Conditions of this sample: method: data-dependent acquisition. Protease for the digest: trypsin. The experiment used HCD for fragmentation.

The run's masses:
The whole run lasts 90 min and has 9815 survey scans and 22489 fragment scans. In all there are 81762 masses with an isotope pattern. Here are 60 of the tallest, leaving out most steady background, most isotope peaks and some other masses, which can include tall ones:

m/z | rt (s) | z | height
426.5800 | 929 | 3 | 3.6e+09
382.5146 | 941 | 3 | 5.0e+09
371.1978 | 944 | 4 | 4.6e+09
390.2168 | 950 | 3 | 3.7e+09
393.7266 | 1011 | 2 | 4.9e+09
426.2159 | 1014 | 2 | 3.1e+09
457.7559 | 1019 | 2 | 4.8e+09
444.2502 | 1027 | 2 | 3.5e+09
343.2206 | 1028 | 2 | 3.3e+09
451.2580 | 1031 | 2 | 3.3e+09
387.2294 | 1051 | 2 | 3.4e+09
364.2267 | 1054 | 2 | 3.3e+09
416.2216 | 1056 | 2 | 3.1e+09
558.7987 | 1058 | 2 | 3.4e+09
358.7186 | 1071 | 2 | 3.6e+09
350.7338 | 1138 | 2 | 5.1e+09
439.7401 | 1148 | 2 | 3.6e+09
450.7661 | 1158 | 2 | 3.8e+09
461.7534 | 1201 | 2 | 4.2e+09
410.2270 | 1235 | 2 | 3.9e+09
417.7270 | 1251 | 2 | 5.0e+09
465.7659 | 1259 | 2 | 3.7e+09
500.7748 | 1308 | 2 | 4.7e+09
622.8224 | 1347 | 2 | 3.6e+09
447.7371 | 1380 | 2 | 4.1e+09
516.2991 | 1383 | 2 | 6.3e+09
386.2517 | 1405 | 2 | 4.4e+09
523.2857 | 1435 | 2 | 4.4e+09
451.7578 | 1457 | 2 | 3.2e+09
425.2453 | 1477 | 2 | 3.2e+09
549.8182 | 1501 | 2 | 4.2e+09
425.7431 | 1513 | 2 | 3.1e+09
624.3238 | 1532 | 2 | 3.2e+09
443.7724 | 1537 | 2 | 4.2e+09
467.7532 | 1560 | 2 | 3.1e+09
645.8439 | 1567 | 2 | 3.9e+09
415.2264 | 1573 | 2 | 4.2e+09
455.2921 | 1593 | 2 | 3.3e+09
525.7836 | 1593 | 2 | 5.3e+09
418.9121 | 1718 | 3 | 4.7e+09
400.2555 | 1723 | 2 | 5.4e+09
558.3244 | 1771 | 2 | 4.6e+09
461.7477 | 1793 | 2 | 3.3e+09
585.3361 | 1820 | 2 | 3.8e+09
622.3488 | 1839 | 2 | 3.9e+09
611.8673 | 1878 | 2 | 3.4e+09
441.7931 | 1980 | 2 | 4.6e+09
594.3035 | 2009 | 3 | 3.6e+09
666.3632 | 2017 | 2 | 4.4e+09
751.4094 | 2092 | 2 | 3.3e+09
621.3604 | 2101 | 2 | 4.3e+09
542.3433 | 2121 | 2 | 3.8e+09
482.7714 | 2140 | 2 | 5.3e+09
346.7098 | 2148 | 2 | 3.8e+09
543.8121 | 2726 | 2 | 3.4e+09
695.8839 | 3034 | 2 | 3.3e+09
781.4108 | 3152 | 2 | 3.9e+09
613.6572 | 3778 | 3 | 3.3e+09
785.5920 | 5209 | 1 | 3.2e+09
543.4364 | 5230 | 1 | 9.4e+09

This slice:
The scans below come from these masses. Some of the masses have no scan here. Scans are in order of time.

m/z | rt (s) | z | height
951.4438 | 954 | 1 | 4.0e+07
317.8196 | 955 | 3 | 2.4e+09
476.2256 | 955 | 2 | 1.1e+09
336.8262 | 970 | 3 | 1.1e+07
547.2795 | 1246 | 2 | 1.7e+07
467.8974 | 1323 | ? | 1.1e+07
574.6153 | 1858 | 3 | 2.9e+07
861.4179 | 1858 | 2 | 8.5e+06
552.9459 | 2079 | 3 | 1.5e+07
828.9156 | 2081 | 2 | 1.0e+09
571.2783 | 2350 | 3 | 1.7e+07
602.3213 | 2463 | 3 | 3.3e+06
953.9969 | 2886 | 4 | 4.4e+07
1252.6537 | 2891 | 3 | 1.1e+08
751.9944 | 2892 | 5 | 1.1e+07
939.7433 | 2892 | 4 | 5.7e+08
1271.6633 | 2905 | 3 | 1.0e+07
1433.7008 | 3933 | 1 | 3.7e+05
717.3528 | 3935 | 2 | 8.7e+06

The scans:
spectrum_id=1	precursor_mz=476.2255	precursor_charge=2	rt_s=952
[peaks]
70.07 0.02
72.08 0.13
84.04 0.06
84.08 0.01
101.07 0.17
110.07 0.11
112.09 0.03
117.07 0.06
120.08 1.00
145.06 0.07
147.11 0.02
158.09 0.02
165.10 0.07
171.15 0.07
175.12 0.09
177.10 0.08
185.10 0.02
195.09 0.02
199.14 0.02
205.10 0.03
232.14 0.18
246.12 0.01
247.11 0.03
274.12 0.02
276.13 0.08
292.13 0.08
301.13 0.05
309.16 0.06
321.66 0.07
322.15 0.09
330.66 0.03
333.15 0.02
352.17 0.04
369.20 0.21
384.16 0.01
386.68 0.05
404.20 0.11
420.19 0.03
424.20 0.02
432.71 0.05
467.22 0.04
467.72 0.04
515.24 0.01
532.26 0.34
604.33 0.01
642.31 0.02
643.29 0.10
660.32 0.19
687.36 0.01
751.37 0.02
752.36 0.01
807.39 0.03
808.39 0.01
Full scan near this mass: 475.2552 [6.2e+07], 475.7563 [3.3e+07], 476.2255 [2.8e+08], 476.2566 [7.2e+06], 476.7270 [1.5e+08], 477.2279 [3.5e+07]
Peak annotations: 175.12 is y1 +R, 232.14 is y2 +G, 369.20 is y3 +H, 532.26 is y4 +Y, 660.32 is y5 +Q, 330.66 is y5++, 807.39 is y6 +F, 404.20 is y6++, 432.71 is y7++ +G, 145.06 is b2 +SG, 292.13 is b3 +F, 420.19 is b4 +Q, 158.09 is y1-NH3, 352.17 is y3-NH3, 515.24 is y4-NH3, 643.29 is y5-NH3, 322.15 is y5-NH3++, 424.20 is y7-NH3++, 274.12 is b3-H2O, 117.07 is a2, 467.22 is parent-H2O++, 467.72 is parent-NH3++, 177.10 is int(GF-CO), 195.09 is int(HG), 205.10 is int(GF), 276.13 is int(FQ), 301.13 is int(YH), 333.15 is int(GFQ), 84.04 is imm Q-NH3, 101.07 is imm Q, 110.07 is imm H, 112.09 is imm R-NH3, 120.08 is imm F
Shortlist: {"SGFQYHGR": "almost certain"}

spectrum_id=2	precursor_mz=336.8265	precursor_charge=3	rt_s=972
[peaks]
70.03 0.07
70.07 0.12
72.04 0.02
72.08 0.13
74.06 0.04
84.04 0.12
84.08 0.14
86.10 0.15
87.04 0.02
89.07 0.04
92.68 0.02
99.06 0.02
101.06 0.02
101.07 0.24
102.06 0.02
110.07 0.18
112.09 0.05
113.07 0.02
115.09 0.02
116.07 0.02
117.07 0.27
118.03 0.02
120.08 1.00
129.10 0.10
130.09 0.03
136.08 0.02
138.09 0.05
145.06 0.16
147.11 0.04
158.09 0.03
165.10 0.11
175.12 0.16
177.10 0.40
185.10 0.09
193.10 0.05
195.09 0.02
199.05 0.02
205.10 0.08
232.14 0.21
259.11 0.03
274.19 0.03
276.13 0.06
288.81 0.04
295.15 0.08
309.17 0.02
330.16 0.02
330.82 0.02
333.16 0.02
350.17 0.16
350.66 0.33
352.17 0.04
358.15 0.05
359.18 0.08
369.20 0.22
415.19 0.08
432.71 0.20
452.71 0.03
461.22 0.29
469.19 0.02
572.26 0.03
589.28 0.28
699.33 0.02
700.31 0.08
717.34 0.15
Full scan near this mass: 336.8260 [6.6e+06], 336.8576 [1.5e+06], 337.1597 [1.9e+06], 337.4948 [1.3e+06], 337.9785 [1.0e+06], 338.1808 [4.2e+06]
Peak annotations: none
Shortlist: no reliable match

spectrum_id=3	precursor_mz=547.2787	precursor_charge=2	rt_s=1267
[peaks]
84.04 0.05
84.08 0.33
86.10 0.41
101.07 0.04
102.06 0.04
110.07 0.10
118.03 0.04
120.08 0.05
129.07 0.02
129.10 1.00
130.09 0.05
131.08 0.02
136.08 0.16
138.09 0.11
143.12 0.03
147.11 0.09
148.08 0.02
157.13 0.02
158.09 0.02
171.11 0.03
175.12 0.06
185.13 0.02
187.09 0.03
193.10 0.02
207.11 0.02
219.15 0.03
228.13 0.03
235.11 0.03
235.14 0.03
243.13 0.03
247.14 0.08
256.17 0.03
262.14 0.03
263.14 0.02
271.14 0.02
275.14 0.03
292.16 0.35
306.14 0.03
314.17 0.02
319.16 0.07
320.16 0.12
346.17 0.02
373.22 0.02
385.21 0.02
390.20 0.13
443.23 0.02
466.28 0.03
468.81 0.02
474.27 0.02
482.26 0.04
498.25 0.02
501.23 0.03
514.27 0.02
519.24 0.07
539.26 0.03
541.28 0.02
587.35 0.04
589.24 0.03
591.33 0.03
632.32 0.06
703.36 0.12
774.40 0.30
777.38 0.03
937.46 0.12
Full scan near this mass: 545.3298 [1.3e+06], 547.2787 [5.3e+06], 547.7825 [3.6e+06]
Peak annotations: none
Shortlist: not identified

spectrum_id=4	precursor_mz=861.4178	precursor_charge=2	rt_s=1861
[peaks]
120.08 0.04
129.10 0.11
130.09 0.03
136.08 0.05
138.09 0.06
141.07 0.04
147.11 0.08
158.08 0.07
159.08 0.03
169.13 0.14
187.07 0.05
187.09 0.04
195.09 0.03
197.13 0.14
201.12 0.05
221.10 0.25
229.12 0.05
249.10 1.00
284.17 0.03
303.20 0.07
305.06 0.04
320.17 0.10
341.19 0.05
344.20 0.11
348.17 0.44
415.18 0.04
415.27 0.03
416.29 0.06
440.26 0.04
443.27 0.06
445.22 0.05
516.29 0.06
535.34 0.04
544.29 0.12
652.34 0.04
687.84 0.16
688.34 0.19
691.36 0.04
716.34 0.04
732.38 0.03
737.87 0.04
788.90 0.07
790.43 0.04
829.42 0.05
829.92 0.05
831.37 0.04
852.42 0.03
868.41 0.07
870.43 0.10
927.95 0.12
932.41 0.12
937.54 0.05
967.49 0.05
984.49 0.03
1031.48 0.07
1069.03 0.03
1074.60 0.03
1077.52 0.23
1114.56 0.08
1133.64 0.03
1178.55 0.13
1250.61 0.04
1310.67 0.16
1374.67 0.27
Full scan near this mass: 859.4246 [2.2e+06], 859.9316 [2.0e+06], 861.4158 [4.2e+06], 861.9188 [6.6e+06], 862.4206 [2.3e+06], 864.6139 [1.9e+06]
Peak annotations: 147.11 is y1 +K, 284.17 is y2 +H, 341.19 is y3 +G, 440.26 is y4 +V, 716.34 is y6 +EM[+15.9949], 831.37 is y7 +D, 932.41 is y8 +T, 1031.48 is y9 +V, 1178.55 is y10 +F, 1374.67 is y12 +PV, 687.84 is y12++, 249.10 is b2 +[-17.0265]-QH, 348.17 is b3 +V, 445.22 is b4 +P, 544.29 is b5 +V, 691.36 is b6 +F, 790.43 is b7 +V, 129.10 is y1-H2O, 130.09 is y1-NH3, 652.34 is y6-CH4SO, 868.41 is y8-CH4SO, 967.49 is y9-CH4SO, 1114.56 is y10-CH4SO, 1310.67 is y12-CH4SO, 221.10 is a2, 320.17 is a3, 516.29 is a5, 829.42 is parent-CH4SO++, 169.13 is int(VP-CO), 195.09 is int(GH), 197.13 is int(VP), 201.12 is int(VT), 344.20 is int(PVF), 443.27 is int(VPVF), 120.08 is imm F, 688.34 is y12++ isotope, 829.92 is parent-CH4SO++ isotope
Shortlist: {"[-17.0265]-QHVPVFVTDEM[+15.9949]VGHK": "almost certain"}

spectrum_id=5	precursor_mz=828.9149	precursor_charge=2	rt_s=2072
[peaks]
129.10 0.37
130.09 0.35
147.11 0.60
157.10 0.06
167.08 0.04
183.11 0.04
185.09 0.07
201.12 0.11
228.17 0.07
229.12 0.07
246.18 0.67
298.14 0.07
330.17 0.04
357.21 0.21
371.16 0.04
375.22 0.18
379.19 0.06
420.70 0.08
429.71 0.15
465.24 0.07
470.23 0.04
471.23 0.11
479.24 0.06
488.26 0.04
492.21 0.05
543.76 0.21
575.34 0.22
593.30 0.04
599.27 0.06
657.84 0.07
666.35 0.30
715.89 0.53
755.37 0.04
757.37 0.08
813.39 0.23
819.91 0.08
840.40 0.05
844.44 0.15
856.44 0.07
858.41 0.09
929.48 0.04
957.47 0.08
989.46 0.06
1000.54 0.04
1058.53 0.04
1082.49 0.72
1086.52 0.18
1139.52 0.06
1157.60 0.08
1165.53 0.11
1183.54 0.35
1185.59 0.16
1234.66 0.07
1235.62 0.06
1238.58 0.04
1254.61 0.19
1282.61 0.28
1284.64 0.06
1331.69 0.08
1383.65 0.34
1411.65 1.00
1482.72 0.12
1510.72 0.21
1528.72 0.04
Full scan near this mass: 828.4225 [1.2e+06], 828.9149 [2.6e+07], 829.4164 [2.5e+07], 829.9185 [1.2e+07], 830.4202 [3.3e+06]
Peak annotations: 147.11 is y1 +K, 246.18 is y2 +V, 375.22 is y3 +E, 575.34 is y5 +TV, 844.44 is y8 +PGD, 1000.54 is y9 +R, 1331.69 is y12 +PSF, 666.35 is y12++, 715.89 is y13++ +V, 813.39 is b7, 1082.49 is b10 +PGD, 1183.54 is b11 +T, 1282.61 is b12 +V, 1411.65 is b13 +E, 1510.72 is b14 +V, 129.10 is y1-H2O, 130.09 is y1-NH3, 228.17 is y2-H2O, 357.21 is y3-H2O, 657.84 is y12-NH3++, 492.21 is b5-H2O, 1165.53 is b11-H2O, 298.14 is a3, 1254.61 is a12, 1383.65 is a13, 1482.72 is a14, 819.91 is parent-H2O++, 157.10 is int(PS-CO), 167.08 is int(PS-H2O), 183.11 is int(TV-H2O), 185.09 is int(PS), 201.12 is int(TV), 229.12 is int(VE), 330.17 is int(TVE), 371.16 is int(PGDT), 488.26 is int(PSFR), 599.27 is int(PGDTVE)
Shortlist: {"[-17.0265]-QDVPSFRPGDTVEVK": "almost certain"}

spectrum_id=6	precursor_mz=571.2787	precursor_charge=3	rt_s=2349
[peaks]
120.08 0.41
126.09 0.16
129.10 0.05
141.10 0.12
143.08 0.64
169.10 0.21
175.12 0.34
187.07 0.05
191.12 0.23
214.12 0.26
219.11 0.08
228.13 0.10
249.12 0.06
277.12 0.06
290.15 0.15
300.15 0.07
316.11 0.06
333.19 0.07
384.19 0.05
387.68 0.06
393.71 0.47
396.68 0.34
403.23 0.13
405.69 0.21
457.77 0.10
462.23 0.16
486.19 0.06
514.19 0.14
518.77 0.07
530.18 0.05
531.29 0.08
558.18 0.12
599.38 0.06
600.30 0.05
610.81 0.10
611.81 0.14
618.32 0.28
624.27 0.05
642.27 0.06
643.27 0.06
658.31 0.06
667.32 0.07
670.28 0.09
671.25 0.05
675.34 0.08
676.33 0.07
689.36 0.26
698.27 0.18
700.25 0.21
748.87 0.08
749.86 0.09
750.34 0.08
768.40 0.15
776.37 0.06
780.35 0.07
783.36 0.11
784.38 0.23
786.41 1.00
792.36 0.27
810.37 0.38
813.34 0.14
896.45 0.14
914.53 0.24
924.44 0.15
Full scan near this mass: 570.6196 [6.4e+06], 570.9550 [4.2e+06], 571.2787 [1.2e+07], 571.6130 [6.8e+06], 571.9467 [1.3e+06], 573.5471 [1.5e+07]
Peak annotations: 175.12 is y1 +R, 290.15 is y2 +D, 403.23 is y3 +I, 531.29 is y4 +Q, 618.32 is y5 +S, 689.36 is y6 +A, 786.41 is y7 +P, 393.71 is y7++, 611.81 is y11++, 676.33 is y12++ +E, 749.86 is y13++ +F, 143.08 is b2 +AA, 214.12 is b3 +A, 700.25 is b7, 813.34 is b8 +L, 600.30 is y5-H2O, 768.40 is y7-H2O, 667.32 is y12-H2O++, 776.37 is y14-H2O++, 141.10 is int(PA-CO), 169.10 is int(PA), 187.07 is int(EG), 191.12 is int(AF-CO), 219.11 is int(AF), 249.12 is int(FE-CO), 277.12 is int(FE), 384.19 is int(PASQ), 120.08 is imm F
Shortlist: {"AAAFEGELIPASQIDR and an aluminium ion in place of three protons (+23.958 Da), position not fixed by the fragments": "highly likely"}

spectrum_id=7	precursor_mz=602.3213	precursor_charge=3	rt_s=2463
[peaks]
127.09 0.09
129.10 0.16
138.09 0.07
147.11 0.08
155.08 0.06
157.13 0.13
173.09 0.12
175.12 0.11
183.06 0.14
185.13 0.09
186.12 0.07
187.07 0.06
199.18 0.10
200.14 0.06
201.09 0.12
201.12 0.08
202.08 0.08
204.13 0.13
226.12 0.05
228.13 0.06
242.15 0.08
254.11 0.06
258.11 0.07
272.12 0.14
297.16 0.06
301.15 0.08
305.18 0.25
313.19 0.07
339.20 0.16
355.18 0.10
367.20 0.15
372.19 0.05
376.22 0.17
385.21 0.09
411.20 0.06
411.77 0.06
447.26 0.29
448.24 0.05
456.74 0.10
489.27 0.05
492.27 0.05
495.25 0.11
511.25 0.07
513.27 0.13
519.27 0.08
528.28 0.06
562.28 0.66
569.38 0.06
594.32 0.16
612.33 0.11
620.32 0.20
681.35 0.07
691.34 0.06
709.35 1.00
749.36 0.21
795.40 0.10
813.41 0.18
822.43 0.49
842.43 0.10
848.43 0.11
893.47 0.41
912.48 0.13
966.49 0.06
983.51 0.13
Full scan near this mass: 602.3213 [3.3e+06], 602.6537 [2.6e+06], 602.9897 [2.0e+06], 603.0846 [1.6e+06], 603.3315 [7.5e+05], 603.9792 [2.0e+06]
Peak annotations: 147.11 is y1 +K, 204.13 is y2 +G, 305.18 is y3 +T, 376.22 is y4 +A, 447.26 is y5 +A, 562.28 is y6 +N[+0.9840], 709.35 is y7 +F, 355.18 is y7++, 822.43 is y8 +I, 893.47 is y9 +A, 201.09 is b2 +EA, 272.12 is b3 +A, 385.21 is b4 +I, 513.27 is b5 +Q, 612.33 is b6 +V, 813.41 is b8 +SN, 912.48 is b9 +V, 983.51 is b10 +A, 129.10 is y1-H2O, 186.12 is y2-H2O, 691.34 is y7-H2O, 254.11 is b3-H2O, 367.20 is b4-H2O, 495.25 is b5-H2O, 594.32 is b6-H2O, 681.35 is b7-H2O, 795.40 is b8-H2O, 966.49 is b10-NH3, 173.09 is a2, 157.13 is int(AI-CO), 185.13 is int(AI), 187.07 is int(N[+0.9840]A), 200.14 is int(QV-CO), 202.08 is int(SN), 228.13 is int(QV), 242.15 is int(IQ), 258.11 is int(N[+0.9840]AA), 301.15 is int(VSN), 313.19 is int(AIQ), 372.19 is int(SNVA)
Shortlist: {"EAAIQVSNVAIFN[+0.9840]AATGK": "almost certain"}

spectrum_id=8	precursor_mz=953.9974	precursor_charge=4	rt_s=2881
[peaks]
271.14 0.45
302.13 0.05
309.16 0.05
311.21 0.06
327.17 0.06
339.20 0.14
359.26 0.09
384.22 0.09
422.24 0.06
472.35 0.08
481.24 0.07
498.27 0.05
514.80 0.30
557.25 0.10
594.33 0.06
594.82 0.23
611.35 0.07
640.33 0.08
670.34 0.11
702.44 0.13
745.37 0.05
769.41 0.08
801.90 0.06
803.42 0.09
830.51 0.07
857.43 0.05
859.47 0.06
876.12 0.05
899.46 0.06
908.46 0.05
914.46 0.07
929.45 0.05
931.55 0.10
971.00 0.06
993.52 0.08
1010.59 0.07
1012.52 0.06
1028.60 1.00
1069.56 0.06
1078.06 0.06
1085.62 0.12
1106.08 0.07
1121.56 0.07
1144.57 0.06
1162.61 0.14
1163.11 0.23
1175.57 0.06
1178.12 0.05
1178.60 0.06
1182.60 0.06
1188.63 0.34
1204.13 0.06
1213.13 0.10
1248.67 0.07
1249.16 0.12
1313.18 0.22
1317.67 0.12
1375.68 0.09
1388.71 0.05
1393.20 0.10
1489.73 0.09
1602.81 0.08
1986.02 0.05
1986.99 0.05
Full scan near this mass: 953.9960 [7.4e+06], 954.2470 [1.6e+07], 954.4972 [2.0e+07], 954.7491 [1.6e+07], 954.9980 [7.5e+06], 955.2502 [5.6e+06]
Peak annotations: 359.26 is y3 +VLK, 472.35 is y4 +I, 702.44 is y6 +TE, 931.55 is y8 +TQ, 1028.60 is y9 +P, 514.80 is y9++, 1188.63 is y10 +C[+57.0215], 594.82 is y10++, 1317.67 is y11 +E, 1388.71 is y12 +A, 745.37 is y13++ +T, 271.14 is b3 +GNV, 384.22 is b4 +I, 498.27 is b5 +N, 611.35 is b6 +L, 1986.02 is b18, 993.52 is b18++, 1106.08 is b21++ +PAG, 1162.61 is b22++ +I, 1213.13 is b23++ +T, 1248.67 is b24++ +A, 1313.18 is b25++ +E, 1393.20 is b26++ +C[+57.0215], 1010.59 is y9-H2O, 857.43 is y16-NH3++, 481.24 is b5-NH3, 594.33 is b6-NH3, 640.33 is b12-NH3++, 1204.13 is b23-H2O++, 302.13 is int(TAE), 309.16 is int(PTQ-H2O), 327.17 is int(PTQ), 339.20 is int(QLP), 557.25 is int(PTQTE), 670.34 is int(PTQTEI), 1163.11 is b22++ isotope
Shortlist: {"GNVINLSLGFSH[+57.0215]PVDHQLPAGITAEC[+57.0215]PTQTEIVLK": "less likely", "GNVINLSLGFSHPVDH[+57.0215]QLPAGITAEC[+57.0215]PTQTEIVLK": "less likely", "GNVINLSLGFSHPVD[+57.0215]HQLPAGITAEC[+57.0215]PTQTEIVLK": "less likely"}
Positional isomers that this scan does not fully resolve.

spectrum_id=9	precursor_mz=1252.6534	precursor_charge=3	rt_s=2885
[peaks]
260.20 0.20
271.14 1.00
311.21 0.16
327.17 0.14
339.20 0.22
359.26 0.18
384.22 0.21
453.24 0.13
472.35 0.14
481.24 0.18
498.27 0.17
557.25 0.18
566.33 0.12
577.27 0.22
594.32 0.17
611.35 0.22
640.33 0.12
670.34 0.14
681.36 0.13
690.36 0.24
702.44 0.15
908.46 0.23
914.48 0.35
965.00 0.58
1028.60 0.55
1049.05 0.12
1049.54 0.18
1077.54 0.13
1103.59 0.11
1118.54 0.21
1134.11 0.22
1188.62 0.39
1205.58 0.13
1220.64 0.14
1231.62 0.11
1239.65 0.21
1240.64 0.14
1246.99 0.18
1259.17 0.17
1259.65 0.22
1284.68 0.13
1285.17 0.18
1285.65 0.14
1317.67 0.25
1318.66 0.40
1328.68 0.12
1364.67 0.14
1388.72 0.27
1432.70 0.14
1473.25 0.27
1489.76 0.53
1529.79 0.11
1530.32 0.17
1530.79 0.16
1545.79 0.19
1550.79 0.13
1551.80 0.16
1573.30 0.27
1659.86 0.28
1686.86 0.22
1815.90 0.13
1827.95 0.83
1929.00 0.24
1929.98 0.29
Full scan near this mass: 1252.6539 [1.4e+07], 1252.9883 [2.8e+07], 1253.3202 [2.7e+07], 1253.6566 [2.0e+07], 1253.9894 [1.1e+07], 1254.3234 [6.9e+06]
Peak annotations: 260.20 is y2 +LK, 359.26 is y3 +V, 472.35 is y4 +I, 702.44 is y6 +TE, 1028.60 is y9 +PTQ, 1188.62 is y10 +C[+57.0215], 1317.67 is y11 +E, 1388.72 is y12 +A, 1489.76 is y13 +T, 1659.86 is y15 +GI, 1827.95 is y17 +PA, 914.48 is y17++, 1103.59 is y20++ +HQL, 1259.17 is y23++ +PVD, 1473.25 is y27++, 1529.79 is y28++ +L, 1573.30 is y29++ +S, 1686.86 is y31++ +NL, 271.14 is b3 +GNV, 384.22 is b4 +I, 498.27 is b5 +N, 611.35 is b6 +L, 1239.65 is b12, 1550.79 is b15 +PVD, 1815.90 is b17 +HQ, 908.46 is b17++, 1929.00 is b18 +L, 965.00 is b18++, 1049.05 is b20++ +PA, 1134.11 is b22++ +GI, 1284.68 is b25++ +TAE, 1364.67 is b26++ +C[+57.0215], 1318.66 is y24-H2O++, 481.24 is b5-NH3, 594.32 is b6-NH3, 681.36 is b7-NH3, 1246.99 is parent-NH3+++, 327.17 is int(PTQ), 339.20 is int(QLP), 557.25 is int(PTQTE), 577.27 is int(PVDHQ), 670.34 is int(PTQTEI), 690.36 is int(PVDHQL), 1551.80 is b15 isotope
Shortlist: {"GNVINLSLGFSHPVDHQLPAGITAEC[+57.0215]PTQTEIVLK": "almost certain"}

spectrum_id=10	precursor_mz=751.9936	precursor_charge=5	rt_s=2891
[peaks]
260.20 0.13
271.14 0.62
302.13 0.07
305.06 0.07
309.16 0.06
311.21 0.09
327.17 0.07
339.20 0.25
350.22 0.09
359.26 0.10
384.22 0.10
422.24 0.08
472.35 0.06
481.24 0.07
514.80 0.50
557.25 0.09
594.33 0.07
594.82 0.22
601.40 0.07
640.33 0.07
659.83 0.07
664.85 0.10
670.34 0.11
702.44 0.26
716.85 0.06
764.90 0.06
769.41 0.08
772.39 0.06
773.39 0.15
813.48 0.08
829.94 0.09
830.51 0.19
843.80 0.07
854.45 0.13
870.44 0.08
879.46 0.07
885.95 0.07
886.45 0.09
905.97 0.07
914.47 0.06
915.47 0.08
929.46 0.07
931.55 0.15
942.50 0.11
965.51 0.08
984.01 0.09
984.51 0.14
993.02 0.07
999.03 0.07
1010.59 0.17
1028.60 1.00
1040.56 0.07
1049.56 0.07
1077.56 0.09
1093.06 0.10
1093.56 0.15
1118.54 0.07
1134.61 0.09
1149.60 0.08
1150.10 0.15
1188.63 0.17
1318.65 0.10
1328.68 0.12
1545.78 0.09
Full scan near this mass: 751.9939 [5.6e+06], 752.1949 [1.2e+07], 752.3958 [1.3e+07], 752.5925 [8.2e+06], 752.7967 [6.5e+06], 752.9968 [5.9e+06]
The same neutral mass as scan 9, at another charge and at about the same time. The peaks in common include that scan's b4, y2, y3, y4, y6, y9, y10 and y17++.
Peak annotations: 260.20 is y2 +LK, 359.26 is y3 +V, 472.35 is y4 +I, 601.40 is y5 +E, 702.44 is y6 +T, 830.51 is y7 +Q, 931.55 is y8 +T, 1028.60 is y9 +P, 514.80 is y9++, 1188.63 is y10 +C[+57.0215], 594.82 is y10++, 914.47 is y17++, 271.14 is b3 +GNV, 384.22 is b4 +I, 1077.56 is b21++, 813.48 is y7-NH3, 1010.59 is y9-H2O, 905.97 is y17-NH3++, 481.24 is b5-NH3, 594.33 is b6-NH3, 302.13 is int(TAE), 309.16 is int(PTQ-H2O), 327.17 is int(PTQ), 339.20 is int(QLP), 557.25 is int(PTQTE), 670.34 is int(PTQTEI)
Shortlist: {"GNVINLSLGFSHPVDHQLPAGITAEC[+57.0215]PTQTEIVLK": "highly likely"}

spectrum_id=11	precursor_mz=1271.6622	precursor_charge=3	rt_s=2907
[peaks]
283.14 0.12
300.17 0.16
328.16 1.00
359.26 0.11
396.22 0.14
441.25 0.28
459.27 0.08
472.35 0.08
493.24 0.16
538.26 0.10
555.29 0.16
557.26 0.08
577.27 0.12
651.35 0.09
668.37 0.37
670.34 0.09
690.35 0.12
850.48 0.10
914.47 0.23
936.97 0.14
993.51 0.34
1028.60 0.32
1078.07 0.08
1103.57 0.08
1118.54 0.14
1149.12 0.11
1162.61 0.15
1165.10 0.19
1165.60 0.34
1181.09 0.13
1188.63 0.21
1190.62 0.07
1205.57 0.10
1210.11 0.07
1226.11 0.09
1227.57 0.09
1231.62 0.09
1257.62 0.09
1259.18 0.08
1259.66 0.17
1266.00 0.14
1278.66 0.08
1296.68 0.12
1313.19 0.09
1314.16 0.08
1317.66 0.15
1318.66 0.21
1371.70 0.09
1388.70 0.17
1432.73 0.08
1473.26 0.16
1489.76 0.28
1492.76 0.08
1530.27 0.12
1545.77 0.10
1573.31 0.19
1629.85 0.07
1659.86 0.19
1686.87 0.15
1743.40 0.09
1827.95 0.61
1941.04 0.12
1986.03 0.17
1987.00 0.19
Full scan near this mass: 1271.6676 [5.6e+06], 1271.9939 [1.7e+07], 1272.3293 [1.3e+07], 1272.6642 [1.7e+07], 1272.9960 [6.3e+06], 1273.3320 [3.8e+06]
Compared with scan 9, the neutral mass is about 57.03 Da heavier. The peaks in common include that scan's y13, y15, y17, y17++, y20++, y27++, y29++ and y31++. Moved by the same mass: scan 9's b3 to 328.16, b4 to 441.25, b5 to 555.29, b6 to 668.37, b12 to 1296.68.
Peak annotations: 359.26 is y3 +VLK, 472.35 is y4 +I, 1028.60 is y9, 1188.63 is y10 +C[+57.0215], 1317.66 is y11 +E, 1388.70 is y12 +A, 1489.76 is y13 +T, 1659.86 is y15 +GI, 1827.95 is y17 +PA, 914.47 is y17++, 1941.04 is y18 +L, 1103.57 is y20++ +HQ, 1473.26 is y27++, 1573.31 is y29++ +SL, 1629.85 is y30++ +L, 1686.87 is y31++ +N, 1743.40 is y32++ +I, 328.16 is b3 +[+57.0215]-GNV, 441.25 is b4 +I, 555.29 is b5 +N, 668.37 is b6 +L, 1296.68 is b12, 936.97 is b17++, 1986.03 is b18 +L, 993.51 is b18++, 1162.61 is b22++, 1313.19 is b25++ +TAE, 1371.70 is y12-NH3, 538.26 is b5-NH3, 651.35 is b6-NH3, 850.48 is b8-H2O, 1278.66 is b12-H2O, 1432.73 is b27-H2O++, 300.17 is a3, 1266.00 is parent-NH3+++, 557.26 is int(PTQTE), 577.27 is int(PVDHQ), 670.34 is int(PTQTEI), 690.35 is int(PVDHQL), 1318.66 is y11 isotope
Shortlist: {"[+57.0215]-GNVINLSLGFSHPVDHQLPAGITAEC[+57.0215]PTQTEIVLK": "about even"}

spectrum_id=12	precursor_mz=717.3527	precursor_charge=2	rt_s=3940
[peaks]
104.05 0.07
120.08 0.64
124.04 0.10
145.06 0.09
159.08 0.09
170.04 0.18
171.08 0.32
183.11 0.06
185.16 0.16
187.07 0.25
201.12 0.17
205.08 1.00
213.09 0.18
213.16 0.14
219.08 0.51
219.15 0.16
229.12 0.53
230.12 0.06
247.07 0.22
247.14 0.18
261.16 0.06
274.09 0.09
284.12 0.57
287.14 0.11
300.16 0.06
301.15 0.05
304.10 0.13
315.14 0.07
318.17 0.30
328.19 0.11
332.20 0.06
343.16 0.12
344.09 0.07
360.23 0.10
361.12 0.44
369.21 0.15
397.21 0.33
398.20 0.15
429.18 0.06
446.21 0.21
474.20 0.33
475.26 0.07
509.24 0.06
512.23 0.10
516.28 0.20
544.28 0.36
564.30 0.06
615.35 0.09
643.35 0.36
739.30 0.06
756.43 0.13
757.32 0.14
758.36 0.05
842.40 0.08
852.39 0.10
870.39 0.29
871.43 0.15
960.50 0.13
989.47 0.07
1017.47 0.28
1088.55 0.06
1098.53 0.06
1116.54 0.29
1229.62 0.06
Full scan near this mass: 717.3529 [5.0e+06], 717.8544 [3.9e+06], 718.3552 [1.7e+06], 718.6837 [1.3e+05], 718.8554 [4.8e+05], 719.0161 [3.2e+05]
Peak annotations: 205.08 is y2 +DA, 318.17 is y3 +I, 564.30 is y5 +FV, 960.50 is y9, 247.07 is b2 +DM, 304.10 is b3 +G, 361.12 is b4 +G, 474.20 is b5 +L, 757.32 is b8 +PDA, 870.39 is b9 +L, 1017.47 is b10 +F, 1116.54 is b11 +V, 1229.62 is b12 +I, 187.07 is y2-H2O, 300.16 is y3-H2O, 739.30 is b8-H2O, 852.39 is b9-H2O, 1098.53 is b11-H2O, 219.08 is a2, 446.21 is a5, 989.47 is a10, 1088.55 is a11, 185.16 is int(VI-CO), 201.12 is int(ID-CO), 213.09 is int(PD), 213.16 is int(VI), 219.15 is int(FV-CO), 229.12 is int(ID), 247.14 is int(FV), 261.16 is int(LF), 284.12 is int(PDA), 328.19 is int(VID), 332.20 is int(ALF), 360.23 is int(LFV), 397.21 is int(LPDA), 544.28 is int(PDALF), 643.35 is int(PDALFV), 104.05 is imm M, 120.08 is imm F
Shortlist: {"DMGGLPDALFVIDA": "almost certain"}

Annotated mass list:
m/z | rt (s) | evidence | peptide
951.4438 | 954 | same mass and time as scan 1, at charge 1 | SGFQYHGR
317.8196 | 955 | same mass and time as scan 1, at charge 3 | SGFQYHGR
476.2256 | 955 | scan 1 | SGFQYHGR
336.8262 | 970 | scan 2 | unknown
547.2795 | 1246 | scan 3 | unknown
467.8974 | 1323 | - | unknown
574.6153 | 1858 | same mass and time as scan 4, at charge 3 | [-17.0265]-QHVPVFVTDEM[+15.9949]VGHK
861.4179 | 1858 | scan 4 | [-17.0265]-QHVPVFVTDEM[+15.9949]VGHK
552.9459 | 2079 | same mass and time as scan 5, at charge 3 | [-17.0265]-QDVPSFRPGDTVEVK
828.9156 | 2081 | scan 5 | [-17.0265]-QDVPSFRPGDTVEVK
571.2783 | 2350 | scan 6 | AAAFEGELIPASQIDR, carrying an aluminium ion in place of three protons (+23.958 Da) at an undetermined site
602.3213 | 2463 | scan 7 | EAAIQVSNVAIFN[+0.9840]AATGK
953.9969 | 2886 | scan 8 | GNVINLSLGFSH[+57.0215]PVDHQLPAGITAEC[+57.0215]PTQTEIVLK (only a guess)
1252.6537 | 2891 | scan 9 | GNVINLSLGFSHPVDHQLPAGITAEC[+57.0215]PTQTEIVLK
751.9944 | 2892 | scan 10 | GNVINLSLGFSHPVDHQLPAGITAEC[+57.0215]PTQTEIVLK
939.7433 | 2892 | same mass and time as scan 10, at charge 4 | GNVINLSLGFSHPVDHQLPAGITAEC[+57.0215]PTQTEIVLK
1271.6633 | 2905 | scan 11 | [+57.0215]-GNVINLSLGFSHPVDHQLPAGITAEC[+57.0215]PTQTEIVLK (uncertain)
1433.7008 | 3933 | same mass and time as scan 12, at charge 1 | DMGGLPDALFVIDA
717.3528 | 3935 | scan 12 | DMGGLPDALFVIDA